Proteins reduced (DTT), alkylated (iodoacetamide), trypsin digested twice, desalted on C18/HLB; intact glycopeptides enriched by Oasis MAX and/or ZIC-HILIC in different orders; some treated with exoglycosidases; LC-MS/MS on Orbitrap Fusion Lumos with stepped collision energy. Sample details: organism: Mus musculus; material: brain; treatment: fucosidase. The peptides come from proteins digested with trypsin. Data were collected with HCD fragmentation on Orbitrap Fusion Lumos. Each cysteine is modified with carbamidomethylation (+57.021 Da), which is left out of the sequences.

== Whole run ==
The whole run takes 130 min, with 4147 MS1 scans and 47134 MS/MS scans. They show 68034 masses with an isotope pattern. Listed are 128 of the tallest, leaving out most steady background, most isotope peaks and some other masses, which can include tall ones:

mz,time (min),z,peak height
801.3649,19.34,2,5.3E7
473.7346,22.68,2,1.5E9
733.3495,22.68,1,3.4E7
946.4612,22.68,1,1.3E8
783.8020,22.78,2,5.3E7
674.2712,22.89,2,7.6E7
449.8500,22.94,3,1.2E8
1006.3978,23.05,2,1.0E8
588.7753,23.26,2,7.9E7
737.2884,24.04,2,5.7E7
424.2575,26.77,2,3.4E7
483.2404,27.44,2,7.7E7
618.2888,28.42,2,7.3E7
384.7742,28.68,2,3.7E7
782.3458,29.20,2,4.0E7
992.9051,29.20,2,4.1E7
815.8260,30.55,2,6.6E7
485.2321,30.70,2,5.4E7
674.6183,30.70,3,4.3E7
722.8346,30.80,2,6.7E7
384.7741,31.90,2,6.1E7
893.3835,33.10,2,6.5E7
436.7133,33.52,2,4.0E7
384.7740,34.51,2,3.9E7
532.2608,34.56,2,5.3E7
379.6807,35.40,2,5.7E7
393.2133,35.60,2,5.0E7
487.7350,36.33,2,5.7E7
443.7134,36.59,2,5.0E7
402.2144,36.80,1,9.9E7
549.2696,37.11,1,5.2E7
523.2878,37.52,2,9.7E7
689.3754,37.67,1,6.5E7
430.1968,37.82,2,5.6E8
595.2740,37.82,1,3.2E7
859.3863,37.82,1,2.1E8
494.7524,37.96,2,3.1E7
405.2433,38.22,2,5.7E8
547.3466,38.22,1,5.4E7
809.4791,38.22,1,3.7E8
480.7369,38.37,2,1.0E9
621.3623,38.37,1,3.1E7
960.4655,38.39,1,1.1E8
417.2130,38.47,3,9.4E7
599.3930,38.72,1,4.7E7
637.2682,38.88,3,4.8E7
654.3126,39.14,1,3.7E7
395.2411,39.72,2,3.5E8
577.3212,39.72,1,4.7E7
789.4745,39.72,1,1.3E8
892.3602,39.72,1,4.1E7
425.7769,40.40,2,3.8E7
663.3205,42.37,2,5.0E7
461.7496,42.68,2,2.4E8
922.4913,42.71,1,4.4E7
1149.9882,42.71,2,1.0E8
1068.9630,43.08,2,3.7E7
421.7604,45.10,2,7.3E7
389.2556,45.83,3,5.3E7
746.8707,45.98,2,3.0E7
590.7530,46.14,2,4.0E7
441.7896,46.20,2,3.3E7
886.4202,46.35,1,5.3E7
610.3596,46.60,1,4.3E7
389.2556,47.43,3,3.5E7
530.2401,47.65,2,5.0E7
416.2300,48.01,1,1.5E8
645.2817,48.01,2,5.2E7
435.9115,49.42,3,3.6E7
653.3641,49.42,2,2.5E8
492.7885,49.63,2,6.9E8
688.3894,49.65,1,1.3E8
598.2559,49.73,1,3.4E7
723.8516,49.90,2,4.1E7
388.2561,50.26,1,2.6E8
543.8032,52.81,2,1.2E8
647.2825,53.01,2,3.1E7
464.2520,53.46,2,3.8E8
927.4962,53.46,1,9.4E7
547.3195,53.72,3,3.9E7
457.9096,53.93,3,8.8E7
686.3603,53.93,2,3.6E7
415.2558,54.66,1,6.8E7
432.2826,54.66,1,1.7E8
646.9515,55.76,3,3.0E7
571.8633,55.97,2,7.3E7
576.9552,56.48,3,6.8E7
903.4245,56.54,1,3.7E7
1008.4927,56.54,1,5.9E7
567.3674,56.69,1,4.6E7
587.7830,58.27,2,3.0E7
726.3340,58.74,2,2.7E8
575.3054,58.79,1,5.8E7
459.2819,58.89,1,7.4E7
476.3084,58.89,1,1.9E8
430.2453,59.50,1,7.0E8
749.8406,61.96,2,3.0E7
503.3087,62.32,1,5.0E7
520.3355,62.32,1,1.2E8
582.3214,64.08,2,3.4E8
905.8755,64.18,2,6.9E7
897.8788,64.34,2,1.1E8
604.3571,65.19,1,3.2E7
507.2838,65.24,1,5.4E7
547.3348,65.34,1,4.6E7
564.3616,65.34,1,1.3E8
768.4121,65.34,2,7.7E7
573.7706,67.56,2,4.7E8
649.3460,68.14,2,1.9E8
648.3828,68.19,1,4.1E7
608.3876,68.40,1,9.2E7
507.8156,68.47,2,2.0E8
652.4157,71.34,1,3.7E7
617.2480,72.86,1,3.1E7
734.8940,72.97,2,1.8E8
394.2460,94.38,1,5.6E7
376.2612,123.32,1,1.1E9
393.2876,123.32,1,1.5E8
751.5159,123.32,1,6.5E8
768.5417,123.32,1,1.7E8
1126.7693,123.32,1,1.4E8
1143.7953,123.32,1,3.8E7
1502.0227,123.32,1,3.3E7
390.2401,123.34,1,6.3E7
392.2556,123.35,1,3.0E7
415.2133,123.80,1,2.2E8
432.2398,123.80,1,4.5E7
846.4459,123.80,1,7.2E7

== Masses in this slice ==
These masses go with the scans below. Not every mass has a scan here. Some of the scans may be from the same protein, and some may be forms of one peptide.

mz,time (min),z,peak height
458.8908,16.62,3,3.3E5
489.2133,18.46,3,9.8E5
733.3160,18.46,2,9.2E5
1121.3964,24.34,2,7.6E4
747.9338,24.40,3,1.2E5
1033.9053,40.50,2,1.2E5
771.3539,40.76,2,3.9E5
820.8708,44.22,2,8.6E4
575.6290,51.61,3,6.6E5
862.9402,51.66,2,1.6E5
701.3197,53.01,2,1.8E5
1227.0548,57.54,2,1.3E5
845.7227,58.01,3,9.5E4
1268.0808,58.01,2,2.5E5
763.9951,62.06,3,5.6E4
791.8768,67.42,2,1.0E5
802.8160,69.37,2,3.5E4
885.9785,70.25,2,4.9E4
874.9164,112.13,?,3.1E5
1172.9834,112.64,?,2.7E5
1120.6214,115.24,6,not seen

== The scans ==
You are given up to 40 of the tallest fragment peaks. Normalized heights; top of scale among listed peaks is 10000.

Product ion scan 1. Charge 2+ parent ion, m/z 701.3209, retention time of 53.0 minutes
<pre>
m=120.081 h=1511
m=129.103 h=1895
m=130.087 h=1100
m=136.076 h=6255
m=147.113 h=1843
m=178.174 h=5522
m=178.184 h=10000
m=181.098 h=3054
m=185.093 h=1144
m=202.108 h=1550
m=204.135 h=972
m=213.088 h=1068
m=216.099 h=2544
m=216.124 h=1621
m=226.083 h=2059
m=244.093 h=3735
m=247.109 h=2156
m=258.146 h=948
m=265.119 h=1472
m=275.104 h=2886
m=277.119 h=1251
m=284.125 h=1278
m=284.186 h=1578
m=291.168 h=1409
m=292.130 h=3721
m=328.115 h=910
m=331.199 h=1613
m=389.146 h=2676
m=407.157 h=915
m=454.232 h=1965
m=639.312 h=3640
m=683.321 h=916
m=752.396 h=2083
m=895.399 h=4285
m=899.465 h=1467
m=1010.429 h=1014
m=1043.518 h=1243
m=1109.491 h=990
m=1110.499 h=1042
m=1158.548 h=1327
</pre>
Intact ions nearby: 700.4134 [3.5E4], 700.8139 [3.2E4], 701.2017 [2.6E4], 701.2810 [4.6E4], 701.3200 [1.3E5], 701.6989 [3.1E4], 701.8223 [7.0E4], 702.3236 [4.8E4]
Best match: NEDGSFIGQYSGK
Assignment confidence: 99%
Also possible: n/a
Interpreted peaks: {"120.081": "Imm-F", "129.103": "y1-H2O", "130.087": "y1-NH3", "136.076": "Imm-Y", "147.113": "y1", "204.135": "y2", "216.099": "a2", "226.083": "b2-H2O", "244.093": "b2", "291.168": "y3", "292.130": "internal GSF", "407.157": "internal DGSF", "454.232": "y4", "639.312": "y6", "752.396": "y7", "899.465": "y8", "1043.518": "y10", "1158.548": "y11"}

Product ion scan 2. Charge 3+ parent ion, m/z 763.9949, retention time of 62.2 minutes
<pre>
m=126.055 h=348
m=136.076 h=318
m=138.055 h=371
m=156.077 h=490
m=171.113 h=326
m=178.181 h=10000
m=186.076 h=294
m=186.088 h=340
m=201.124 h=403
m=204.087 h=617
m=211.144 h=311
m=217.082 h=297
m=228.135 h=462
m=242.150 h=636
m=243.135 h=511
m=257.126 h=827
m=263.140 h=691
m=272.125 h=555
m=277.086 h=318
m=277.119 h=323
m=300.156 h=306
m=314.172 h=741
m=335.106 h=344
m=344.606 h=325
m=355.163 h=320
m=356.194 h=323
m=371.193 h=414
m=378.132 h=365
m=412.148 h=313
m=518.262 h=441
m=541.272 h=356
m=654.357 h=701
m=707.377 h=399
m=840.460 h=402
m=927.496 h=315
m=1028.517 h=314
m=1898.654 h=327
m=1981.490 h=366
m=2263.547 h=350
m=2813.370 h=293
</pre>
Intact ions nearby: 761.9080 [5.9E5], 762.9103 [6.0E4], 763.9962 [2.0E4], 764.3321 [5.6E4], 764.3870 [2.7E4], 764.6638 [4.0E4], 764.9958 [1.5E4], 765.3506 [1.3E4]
Best match: M(ox)ETYCNSGSTDTSSVINAVTH
Assignment confidence: 99%
Also possible: n/a
Interpreted peaks: {"136.076": "Imm-Y", "156.077": "y1", "257.126": "y2", "277.086": "b2", "356.194": "y3", "378.132": "b3", "541.272": "y5", "654.357": "y6", "840.460": "y8", "927.496": "y9"}

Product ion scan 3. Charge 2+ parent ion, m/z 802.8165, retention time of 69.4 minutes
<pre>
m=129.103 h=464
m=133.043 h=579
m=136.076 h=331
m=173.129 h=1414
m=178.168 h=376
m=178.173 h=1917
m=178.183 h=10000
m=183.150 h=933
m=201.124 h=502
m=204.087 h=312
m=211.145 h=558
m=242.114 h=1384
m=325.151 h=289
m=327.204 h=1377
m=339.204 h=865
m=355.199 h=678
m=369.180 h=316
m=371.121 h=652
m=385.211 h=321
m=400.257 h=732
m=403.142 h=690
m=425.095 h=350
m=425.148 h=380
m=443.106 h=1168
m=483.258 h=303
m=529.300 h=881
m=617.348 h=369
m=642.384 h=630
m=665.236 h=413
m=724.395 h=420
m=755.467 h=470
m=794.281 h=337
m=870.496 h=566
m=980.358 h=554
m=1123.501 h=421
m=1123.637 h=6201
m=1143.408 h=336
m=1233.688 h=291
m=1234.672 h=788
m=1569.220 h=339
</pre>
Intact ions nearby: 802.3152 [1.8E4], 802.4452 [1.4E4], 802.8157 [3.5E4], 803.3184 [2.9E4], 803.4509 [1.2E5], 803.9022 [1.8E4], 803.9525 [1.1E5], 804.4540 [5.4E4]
Best match: TVCTYWEDFHSC
Assignment confidence: 90%
Also possible: n/a
Interpreted peaks: {"133.043": "Imm-C(cam)", "136.076": "Imm-Y", "173.129": "a2", "201.124": "b2", "403.142": "y3", "665.236": "y5", "794.281": "y6", "980.358": "y7"}

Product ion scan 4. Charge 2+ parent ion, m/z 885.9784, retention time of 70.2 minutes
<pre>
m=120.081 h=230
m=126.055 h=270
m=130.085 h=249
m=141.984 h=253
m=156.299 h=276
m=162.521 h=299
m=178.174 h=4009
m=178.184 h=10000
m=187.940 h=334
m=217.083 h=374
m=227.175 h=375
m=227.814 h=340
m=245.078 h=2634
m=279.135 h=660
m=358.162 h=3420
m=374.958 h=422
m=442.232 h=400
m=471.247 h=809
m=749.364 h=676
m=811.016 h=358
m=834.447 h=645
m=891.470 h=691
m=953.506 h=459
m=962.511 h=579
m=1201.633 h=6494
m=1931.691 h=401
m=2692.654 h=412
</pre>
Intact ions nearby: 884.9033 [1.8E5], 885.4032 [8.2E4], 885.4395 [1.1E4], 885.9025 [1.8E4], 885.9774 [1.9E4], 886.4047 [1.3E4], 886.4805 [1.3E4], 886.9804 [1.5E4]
Best match: DELLVPAAAGPYATVQR
Assignment confidence: 90%
Also possible: n/a
Interpreted peaks: {"217.083": "a2", "227.175": "internal LL", "245.078": "b2", "358.162": "b3", "471.247": "b4", "834.447": "y7", "891.470": "y8", "962.511": "y9", "1201.633": "y12"}

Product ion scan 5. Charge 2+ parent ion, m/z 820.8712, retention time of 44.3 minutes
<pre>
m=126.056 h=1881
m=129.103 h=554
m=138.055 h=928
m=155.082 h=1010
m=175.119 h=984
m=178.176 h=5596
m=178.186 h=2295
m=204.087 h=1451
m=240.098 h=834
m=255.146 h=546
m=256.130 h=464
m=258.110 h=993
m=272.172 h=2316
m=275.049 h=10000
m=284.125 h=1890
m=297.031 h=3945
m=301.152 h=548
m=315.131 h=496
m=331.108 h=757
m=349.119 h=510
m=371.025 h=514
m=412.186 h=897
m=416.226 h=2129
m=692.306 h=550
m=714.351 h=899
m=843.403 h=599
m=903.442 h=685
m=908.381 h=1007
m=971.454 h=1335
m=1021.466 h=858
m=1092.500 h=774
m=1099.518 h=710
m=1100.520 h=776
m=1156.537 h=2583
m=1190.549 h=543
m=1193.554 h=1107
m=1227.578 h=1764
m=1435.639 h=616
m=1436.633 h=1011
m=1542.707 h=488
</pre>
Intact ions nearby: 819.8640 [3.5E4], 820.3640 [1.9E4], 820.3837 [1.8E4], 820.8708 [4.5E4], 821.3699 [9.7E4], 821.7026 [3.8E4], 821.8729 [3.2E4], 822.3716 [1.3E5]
Best match: SCTVTALTDCQEGAK
Assignment confidence: 90%
Also possible: n/a
Interpreted peaks: {"129.103": "y1-H2O", "331.108": "b3-H2O", "349.119": "b3", "692.306": "y6", "908.381": "y8", "1021.466": "y9", "1092.500": "y10", "1193.554": "y11"}

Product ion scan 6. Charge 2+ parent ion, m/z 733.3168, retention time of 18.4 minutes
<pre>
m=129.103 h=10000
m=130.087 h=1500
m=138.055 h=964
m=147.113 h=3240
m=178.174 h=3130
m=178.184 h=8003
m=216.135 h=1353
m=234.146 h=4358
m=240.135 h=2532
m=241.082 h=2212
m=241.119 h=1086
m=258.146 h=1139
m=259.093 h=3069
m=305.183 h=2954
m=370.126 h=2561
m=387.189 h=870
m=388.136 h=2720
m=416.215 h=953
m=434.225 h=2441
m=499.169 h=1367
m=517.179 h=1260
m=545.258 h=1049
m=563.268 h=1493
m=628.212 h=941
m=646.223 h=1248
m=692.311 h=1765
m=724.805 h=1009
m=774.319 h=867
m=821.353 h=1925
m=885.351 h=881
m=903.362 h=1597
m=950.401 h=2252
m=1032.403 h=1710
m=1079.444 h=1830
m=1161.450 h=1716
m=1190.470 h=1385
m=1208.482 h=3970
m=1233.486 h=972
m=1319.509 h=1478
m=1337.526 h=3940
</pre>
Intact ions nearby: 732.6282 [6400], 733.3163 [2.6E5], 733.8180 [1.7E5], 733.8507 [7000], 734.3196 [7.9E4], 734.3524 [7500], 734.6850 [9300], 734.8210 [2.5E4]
Best match: KEEEEEEEEASK
Assignment confidence: 99%
Also possible: n/a
Interpreted peaks: {"129.103": "y1-H2O", "130.087": "y1-NH3", "147.113": "y1", "216.135": "y2-H2O", "234.146": "y2", "240.135": "b2-H2O", "241.082": "internal EE-H2O", "241.119": "b2-NH3", "258.146": "b2", "259.093": "internal EE", "305.183": "y3", "370.126": "internal EEE-H2O", "387.189": "b3", "388.136": "internal EEE", "416.215": "y4-H2O", "434.225": "y4", "517.179": "internal EEEE", "545.258": "y5-H2O", "563.268": "y5", "692.311": "y6", "724.805": "parent-NH3++", "774.319": "b6", "821.353": "y7", "885.351": "b7-H2O", "903.362": "b7", "950.401": "y8", "1032.403": "b8", "1079.444": "y9", "1161.450": "b9", "1190.470": "y10-H2O", "1208.482": "y10", "1319.509": "b11", "1337.526": "y11"}

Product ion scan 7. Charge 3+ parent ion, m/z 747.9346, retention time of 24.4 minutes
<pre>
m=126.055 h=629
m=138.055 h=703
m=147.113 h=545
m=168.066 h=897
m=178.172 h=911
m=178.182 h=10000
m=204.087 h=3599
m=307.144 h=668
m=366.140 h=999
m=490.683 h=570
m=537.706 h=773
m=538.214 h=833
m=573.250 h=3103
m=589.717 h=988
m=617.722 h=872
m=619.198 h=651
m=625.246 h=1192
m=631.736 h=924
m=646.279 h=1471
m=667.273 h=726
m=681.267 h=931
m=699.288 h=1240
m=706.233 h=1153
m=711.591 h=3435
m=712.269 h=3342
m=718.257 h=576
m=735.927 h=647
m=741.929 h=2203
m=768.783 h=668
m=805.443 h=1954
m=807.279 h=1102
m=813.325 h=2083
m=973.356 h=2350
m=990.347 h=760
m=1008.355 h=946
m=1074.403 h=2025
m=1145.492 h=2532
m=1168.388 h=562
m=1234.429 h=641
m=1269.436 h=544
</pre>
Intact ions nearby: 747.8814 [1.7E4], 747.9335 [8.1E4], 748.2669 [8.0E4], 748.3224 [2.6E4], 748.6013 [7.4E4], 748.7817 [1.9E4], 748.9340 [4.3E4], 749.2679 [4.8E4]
Best match: PNCSCSTGGSCTCTSSCACK
Assignment confidence: 99%
Also possible: n/a
Interpreted peaks: {"147.113": "y1", "307.144": "y2", "537.706": "y9++", "538.214": "y4", "617.722": "y10++", "619.198": "b5", "625.246": "y5", "706.233": "b6", "718.257": "y13++", "741.929": "parent-H2O+++", "768.783": "y14++", "807.279": "b7", "813.325": "y7", "973.356": "y8", "990.347": "b10-H2O", "1008.355": "b10", "1074.403": "y9", "1168.388": "b11", "1234.429": "y10", "1269.436": "b12"}

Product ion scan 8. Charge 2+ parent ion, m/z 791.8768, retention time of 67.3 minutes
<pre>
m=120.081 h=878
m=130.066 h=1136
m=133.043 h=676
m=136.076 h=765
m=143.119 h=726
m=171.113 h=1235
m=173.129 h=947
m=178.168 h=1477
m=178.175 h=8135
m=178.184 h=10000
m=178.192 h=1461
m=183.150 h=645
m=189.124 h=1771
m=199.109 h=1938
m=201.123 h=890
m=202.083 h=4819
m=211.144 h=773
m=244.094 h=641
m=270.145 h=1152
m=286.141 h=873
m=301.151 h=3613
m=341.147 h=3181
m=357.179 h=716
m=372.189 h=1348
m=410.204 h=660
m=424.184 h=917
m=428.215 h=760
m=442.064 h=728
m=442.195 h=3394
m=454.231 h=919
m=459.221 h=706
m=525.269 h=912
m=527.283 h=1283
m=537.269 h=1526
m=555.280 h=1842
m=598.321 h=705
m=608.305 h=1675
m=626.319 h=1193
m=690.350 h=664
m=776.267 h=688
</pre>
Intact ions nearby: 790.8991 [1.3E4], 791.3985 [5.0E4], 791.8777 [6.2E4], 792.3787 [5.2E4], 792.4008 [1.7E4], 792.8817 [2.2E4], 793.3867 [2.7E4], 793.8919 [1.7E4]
Best match: SNVASTAACSSASSLGL
Assignment confidence: 85%
Also possible: n/a
Interpreted peaks: {"133.043": "Imm-C(cam)", "171.113": "y2-H2O", "189.124": "y2", "202.083": "b2", "301.151": "b3", "372.189": "b4", "442.195": "b5-NH3", "459.221": "b5"}

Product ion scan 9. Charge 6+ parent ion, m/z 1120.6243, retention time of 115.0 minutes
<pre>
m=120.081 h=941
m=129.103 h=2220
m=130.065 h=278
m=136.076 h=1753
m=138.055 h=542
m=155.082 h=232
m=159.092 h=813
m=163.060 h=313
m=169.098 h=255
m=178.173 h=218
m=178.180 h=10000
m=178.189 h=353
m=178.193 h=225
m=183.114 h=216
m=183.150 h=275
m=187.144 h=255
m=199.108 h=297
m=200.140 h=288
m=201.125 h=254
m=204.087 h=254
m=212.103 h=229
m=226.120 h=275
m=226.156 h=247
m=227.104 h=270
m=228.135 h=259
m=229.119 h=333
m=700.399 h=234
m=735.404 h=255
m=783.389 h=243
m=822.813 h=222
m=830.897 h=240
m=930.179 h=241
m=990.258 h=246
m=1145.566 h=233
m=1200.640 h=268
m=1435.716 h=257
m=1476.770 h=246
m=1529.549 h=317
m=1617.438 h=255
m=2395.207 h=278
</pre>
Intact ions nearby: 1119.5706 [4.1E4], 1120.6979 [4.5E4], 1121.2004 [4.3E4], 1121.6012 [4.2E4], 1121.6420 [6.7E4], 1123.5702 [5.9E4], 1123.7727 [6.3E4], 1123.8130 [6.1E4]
Best match: unknown

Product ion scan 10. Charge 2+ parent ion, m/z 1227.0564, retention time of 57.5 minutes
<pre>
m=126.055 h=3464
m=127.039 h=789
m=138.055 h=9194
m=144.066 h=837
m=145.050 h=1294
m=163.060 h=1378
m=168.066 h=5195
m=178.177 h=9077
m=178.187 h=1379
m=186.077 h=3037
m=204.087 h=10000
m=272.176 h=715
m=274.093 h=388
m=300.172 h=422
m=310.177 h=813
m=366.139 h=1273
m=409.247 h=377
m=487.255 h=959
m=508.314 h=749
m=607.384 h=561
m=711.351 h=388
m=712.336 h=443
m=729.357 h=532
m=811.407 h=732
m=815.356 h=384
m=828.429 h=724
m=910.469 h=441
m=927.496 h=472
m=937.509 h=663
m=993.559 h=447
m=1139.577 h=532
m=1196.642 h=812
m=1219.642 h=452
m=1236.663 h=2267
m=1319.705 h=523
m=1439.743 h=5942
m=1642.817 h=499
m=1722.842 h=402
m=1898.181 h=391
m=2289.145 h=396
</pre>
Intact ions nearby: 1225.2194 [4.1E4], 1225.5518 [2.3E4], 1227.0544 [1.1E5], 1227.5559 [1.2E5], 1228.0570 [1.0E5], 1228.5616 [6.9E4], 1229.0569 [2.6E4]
Best match: WINDTVVVYK plus an N-glycan near 1216 Da; its composition is open
Assignment confidence: 90%
Also possible: n/a
Interpreted peaks: {"138.055": "ox HexNAc fragment", "144.066": "ox HexNAc fragment", "168.066": "ox HexNAc-2H2O", "186.077": "ox HexNAc-H2O", "204.087": "ox HexNAc", "272.176": "a2", "300.172": "b2", "310.177": "y2", "366.139": "ox HexHexNAc", "409.247": "y3", "508.314": "y4", "607.384": "y5", "711.351": "b6-H2O", "712.336": "b6-NH3", "729.357": "b6", "811.407": "b7-NH3", "828.429": "b7", "910.469": "b8-NH3", "927.496": "b8", "937.509": "y8", "1236.663": "Y0", "1439.743": "Y1", "1642.817": "Y2"}

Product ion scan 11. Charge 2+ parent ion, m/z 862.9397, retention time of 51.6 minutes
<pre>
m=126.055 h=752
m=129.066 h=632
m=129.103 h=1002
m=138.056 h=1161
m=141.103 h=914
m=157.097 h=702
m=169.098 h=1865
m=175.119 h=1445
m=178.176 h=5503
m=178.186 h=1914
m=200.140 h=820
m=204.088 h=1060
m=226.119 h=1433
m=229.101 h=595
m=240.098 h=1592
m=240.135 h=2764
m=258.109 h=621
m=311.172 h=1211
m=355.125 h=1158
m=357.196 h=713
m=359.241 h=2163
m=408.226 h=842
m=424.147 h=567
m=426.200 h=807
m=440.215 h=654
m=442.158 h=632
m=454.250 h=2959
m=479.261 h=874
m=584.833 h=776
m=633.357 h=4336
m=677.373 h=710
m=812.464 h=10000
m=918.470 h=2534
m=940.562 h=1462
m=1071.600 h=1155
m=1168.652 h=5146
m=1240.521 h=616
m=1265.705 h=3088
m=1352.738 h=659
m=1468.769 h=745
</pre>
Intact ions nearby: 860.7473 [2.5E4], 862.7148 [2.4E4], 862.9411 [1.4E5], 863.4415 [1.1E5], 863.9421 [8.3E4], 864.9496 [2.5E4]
Best match: EQDSPPMKPGALDAIR
Assignment confidence: 99%
Also possible: n/a
Interpreted peaks: {"129.066": "internal GA", "175.119": "y1", "226.119": "internal PGA", "229.101": "internal PM", "240.098": "b2-H2O", "258.109": "b2", "355.125": "b3-H2O", "357.196": "internal PMK", "359.241": "y3", "442.158": "b4-H2O", "454.250": "internal PPMK", "584.833": "y11++", "633.357": "y12++", "812.464": "y8", "940.562": "y9", "1071.600": "y10", "1168.652": "y11", "1265.705": "y12", "1352.738": "y13"}

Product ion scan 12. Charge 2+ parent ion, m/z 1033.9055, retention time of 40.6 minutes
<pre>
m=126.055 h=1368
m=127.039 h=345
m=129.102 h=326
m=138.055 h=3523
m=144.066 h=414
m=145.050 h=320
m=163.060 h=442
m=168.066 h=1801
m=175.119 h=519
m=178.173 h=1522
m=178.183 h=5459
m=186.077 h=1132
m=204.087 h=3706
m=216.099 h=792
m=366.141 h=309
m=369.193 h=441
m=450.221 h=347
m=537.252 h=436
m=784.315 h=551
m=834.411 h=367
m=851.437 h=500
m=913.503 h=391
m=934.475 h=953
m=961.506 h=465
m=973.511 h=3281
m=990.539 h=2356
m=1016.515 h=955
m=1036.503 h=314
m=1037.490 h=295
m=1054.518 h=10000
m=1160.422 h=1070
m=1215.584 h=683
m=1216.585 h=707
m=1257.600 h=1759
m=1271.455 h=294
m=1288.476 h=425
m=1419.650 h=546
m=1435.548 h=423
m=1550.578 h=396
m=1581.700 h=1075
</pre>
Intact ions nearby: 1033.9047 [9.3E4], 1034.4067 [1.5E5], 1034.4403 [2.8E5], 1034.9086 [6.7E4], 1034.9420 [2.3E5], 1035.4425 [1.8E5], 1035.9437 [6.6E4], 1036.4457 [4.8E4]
Best match: SQSDVDFQSCESCSSSEK
Assignment confidence: 90%
Also possible: n/a
Interpreted peaks: {"129.102": "y1-H2O", "216.099": "b2", "450.221": "y4", "537.252": "y5", "784.315": "y7", "1160.422": "y10", "1271.455": "y11-NH3", "1288.476": "y11", "1435.548": "y12", "1550.578": "y13"}

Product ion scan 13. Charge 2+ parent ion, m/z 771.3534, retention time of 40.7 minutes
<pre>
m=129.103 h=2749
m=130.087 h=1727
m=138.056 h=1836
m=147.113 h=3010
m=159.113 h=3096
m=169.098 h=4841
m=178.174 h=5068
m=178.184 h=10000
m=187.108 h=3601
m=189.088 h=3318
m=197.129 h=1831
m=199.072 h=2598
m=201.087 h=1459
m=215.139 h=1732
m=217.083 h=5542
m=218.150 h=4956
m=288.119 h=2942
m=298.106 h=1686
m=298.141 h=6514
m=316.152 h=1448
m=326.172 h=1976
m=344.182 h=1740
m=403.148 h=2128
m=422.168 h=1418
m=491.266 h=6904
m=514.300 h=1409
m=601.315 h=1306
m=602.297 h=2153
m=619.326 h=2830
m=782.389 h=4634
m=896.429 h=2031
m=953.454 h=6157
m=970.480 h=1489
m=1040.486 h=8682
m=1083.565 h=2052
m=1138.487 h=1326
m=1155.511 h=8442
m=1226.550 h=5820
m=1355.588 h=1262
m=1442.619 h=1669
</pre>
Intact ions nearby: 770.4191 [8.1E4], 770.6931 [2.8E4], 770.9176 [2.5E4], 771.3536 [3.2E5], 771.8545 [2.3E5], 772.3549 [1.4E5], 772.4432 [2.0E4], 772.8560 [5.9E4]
Best match: VSEADSGNYQCIAK
Assignment confidence: 99%
Also possible: n/a
Interpreted peaks: {"129.103": "y1-H2O", "130.087": "y1-NH3", "147.113": "y1", "159.113": "a2", "169.098": "b2-H2O", "187.108": "b2", "189.088": "internal SE-CO", "199.072": "internal SE-H2O", "201.087": "internal EA", "217.083": "internal SE", "218.150": "y2", "288.119": "internal SEA", "298.141": "b3-H2O", "316.152": "b3", "403.148": "internal SEAD", "422.168": "internal SGNY", "491.266": "y4", "602.297": "y5-NH3", "619.326": "y5", "782.389": "y6", "896.429": "y7", "953.454": "y8", "1040.486": "y9", "1138.487": "y10-NH3", "1155.511": "y10", "1226.550": "y11", "1355.588": "y12", "1442.619": "y13"}

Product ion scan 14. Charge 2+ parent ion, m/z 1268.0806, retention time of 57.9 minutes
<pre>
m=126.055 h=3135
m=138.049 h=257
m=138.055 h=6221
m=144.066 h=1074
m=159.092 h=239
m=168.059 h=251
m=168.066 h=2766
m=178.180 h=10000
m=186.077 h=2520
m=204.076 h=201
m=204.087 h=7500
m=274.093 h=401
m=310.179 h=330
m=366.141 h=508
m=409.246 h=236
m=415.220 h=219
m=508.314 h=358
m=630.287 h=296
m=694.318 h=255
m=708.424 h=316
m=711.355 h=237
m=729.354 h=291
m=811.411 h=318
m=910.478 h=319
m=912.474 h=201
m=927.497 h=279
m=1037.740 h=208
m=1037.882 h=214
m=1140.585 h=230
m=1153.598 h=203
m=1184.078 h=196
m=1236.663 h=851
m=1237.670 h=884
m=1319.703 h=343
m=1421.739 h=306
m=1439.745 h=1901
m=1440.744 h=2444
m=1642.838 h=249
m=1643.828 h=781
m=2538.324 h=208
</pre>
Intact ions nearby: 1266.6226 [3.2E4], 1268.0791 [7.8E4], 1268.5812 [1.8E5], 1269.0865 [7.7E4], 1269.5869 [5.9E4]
Best match: WIN(HexNAc4Hex3)DTVVVYK
Assignment confidence: 90%
Also possible: n/a
Interpreted peaks: {"138.055": "ox HexNAc fragment", "144.066": "ox HexNAc fragment", "159.092": "Imm-W", "168.066": "ox HexNAc-2H2O", "186.077": "ox HexNAc-H2O", "204.087": "ox HexNAc", "310.179": "y2", "366.141": "ox HexHexNAc", "409.246": "y3", "415.220": "internal DTVV", "508.314": "y4", "630.287": "b5", "708.424": "y6", "711.355": "b6-H2O", "729.354": "b6", "811.411": "b7-NH3", "910.478": "b8-NH3", "927.497": "b8", "1236.663": "Y0", "1237.670": "Y0 13C", "1439.745": "Y1", "1440.744": "Y1 13C", "1642.838": "Y2"}

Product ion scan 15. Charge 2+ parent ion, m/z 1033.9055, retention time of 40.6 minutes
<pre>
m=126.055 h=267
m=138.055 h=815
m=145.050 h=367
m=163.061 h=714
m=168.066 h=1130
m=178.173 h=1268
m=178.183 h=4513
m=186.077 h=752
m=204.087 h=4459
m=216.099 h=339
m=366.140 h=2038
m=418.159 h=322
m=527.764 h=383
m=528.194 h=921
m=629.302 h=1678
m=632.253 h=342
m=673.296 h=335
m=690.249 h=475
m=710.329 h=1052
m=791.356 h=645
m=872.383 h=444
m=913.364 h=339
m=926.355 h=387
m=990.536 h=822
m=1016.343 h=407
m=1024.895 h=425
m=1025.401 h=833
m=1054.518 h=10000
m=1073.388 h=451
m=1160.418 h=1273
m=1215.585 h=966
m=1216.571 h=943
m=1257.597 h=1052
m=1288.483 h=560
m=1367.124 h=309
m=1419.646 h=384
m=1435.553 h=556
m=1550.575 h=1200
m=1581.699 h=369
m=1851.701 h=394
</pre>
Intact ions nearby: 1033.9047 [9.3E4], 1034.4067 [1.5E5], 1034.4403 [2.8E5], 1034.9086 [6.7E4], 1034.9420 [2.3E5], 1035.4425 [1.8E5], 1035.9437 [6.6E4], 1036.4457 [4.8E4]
The same precursor as scan 12 and at about the same time. The peaks in common include that scan's b2, y10, y11, y12 and y13.
Best match: SQSDVDFQSCESCSSSEK
Assignment confidence: 90%
Also possible: n/a
Interpreted peaks: {"216.099": "b2", "418.159": "b4", "528.194": "y9-H2O++", "632.253": "b6", "913.364": "y8", "926.355": "y16++", "1024.895": "parent-H2O++", "1025.401": "parent-NH3++", "1073.388": "y9", "1160.418": "y10", "1288.483": "y11", "1435.553": "y12", "1550.575": "y13", "1851.701": "y16"}

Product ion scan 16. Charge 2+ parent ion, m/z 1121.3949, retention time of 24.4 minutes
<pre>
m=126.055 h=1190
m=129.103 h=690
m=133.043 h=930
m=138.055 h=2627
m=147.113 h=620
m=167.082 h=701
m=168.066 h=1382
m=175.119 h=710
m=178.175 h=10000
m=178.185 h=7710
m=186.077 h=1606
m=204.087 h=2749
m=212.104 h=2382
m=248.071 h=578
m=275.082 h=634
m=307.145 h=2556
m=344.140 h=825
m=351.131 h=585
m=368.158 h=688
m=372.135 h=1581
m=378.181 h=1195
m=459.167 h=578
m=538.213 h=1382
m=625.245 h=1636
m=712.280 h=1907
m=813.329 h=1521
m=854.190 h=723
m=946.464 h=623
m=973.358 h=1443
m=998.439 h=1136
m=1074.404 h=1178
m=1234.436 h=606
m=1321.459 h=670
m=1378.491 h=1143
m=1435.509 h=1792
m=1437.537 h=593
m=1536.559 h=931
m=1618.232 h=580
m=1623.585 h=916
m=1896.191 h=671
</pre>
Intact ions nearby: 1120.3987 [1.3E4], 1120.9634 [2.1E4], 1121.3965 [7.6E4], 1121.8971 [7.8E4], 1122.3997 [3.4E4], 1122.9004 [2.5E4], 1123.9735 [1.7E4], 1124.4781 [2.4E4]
Same neutral mass as scan 7, in a different charge state and at about the same time. The peaks in common include that scan's y1, y2, y4, y5, y7, y8, y9 and y10.
Best match: PNCSCSTGGSCTCTSSCACK
Assignment confidence: 99%
Also possible: n/a
Interpreted peaks: {"129.103": "y1-H2O", "133.043": "Imm-C(cam)", "147.113": "y1", "212.104": "b2", "248.071": "internal CS", "275.082": "internal NC", "307.145": "y2", "344.140": "a3", "372.135": "b3", "378.181": "y3", "459.167": "b4", "538.213": "y4", "625.245": "y5", "712.280": "y6", "813.329": "y7", "973.358": "y8", "1074.404": "y9", "1234.436": "y10", "1321.459": "y11", "1378.491": "y12", "1435.509": "y13", "1536.559": "y14", "1623.585": "y15"}

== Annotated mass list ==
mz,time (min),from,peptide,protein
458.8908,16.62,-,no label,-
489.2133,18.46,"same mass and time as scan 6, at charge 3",KEEEEEEEEASK,Ina
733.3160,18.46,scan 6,KEEEEEEEEASK,Ina
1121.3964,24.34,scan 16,PNCSCSTGGSCTCTSSCACK,Mt1
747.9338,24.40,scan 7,PNCSCSTGGSCTCTSSCACK,Mt1
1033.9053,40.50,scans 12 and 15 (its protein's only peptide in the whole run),SQSDVDFQSCESCSSSEK,Usp33 (rests on one peptide)
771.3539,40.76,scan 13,VSEADSGNYQCIAK,Nrcam
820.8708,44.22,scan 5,SCTVTALTDCQEGAK,Nrn1
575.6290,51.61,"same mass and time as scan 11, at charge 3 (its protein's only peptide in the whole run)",EQDSPPMKPGALDAIR,Rtn1 (rests on one peptide)
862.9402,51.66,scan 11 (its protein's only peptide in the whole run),EQDSPPMKPGALDAIR,Rtn1 (rests on one peptide)
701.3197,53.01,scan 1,NEDGSFIGQYSGK,Nrcam (or a close relative)
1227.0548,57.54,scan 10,WINDTVVVYK plus an N-glycan near 1216 Da; its composition is open,Dpp10
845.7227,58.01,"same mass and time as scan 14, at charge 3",WIN(HexNAc4Hex3)DTVVVYK,Dpp10
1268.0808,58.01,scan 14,WIN(HexNAc4Hex3)DTVVVYK,Dpp10
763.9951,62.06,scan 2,M(ox)ETYCNSGSTDTSSVINAVTH,Bdh1
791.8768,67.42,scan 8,SNVASTAACSSASSLGL,Ina
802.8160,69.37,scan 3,TVCTYWEDFHSC,Nrn1
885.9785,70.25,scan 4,DELLVPAAAGPYATVQR,Caskin1
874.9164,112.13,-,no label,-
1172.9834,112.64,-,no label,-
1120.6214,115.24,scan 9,no label,-

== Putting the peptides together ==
- Scans 1 and 13: 2 peptides of Neuronal cell adhesion molecule (Nrcam, Q810U4). These scans cover residues 324-337 and 1219-1231 of its 1256 residues. 1 of the peptides could also come from a close relative.
- Scans 3 and 5: 2 peptides of Neuritin (Nrn1, Q8CFV4). These scans cover residues 64-88 of its 142 residues.
- Scans 6 and 8: 2 peptides of Alpha-internexin (Ina, P46660). These scans cover residues 46-62 and 448-459 of its 501 residues.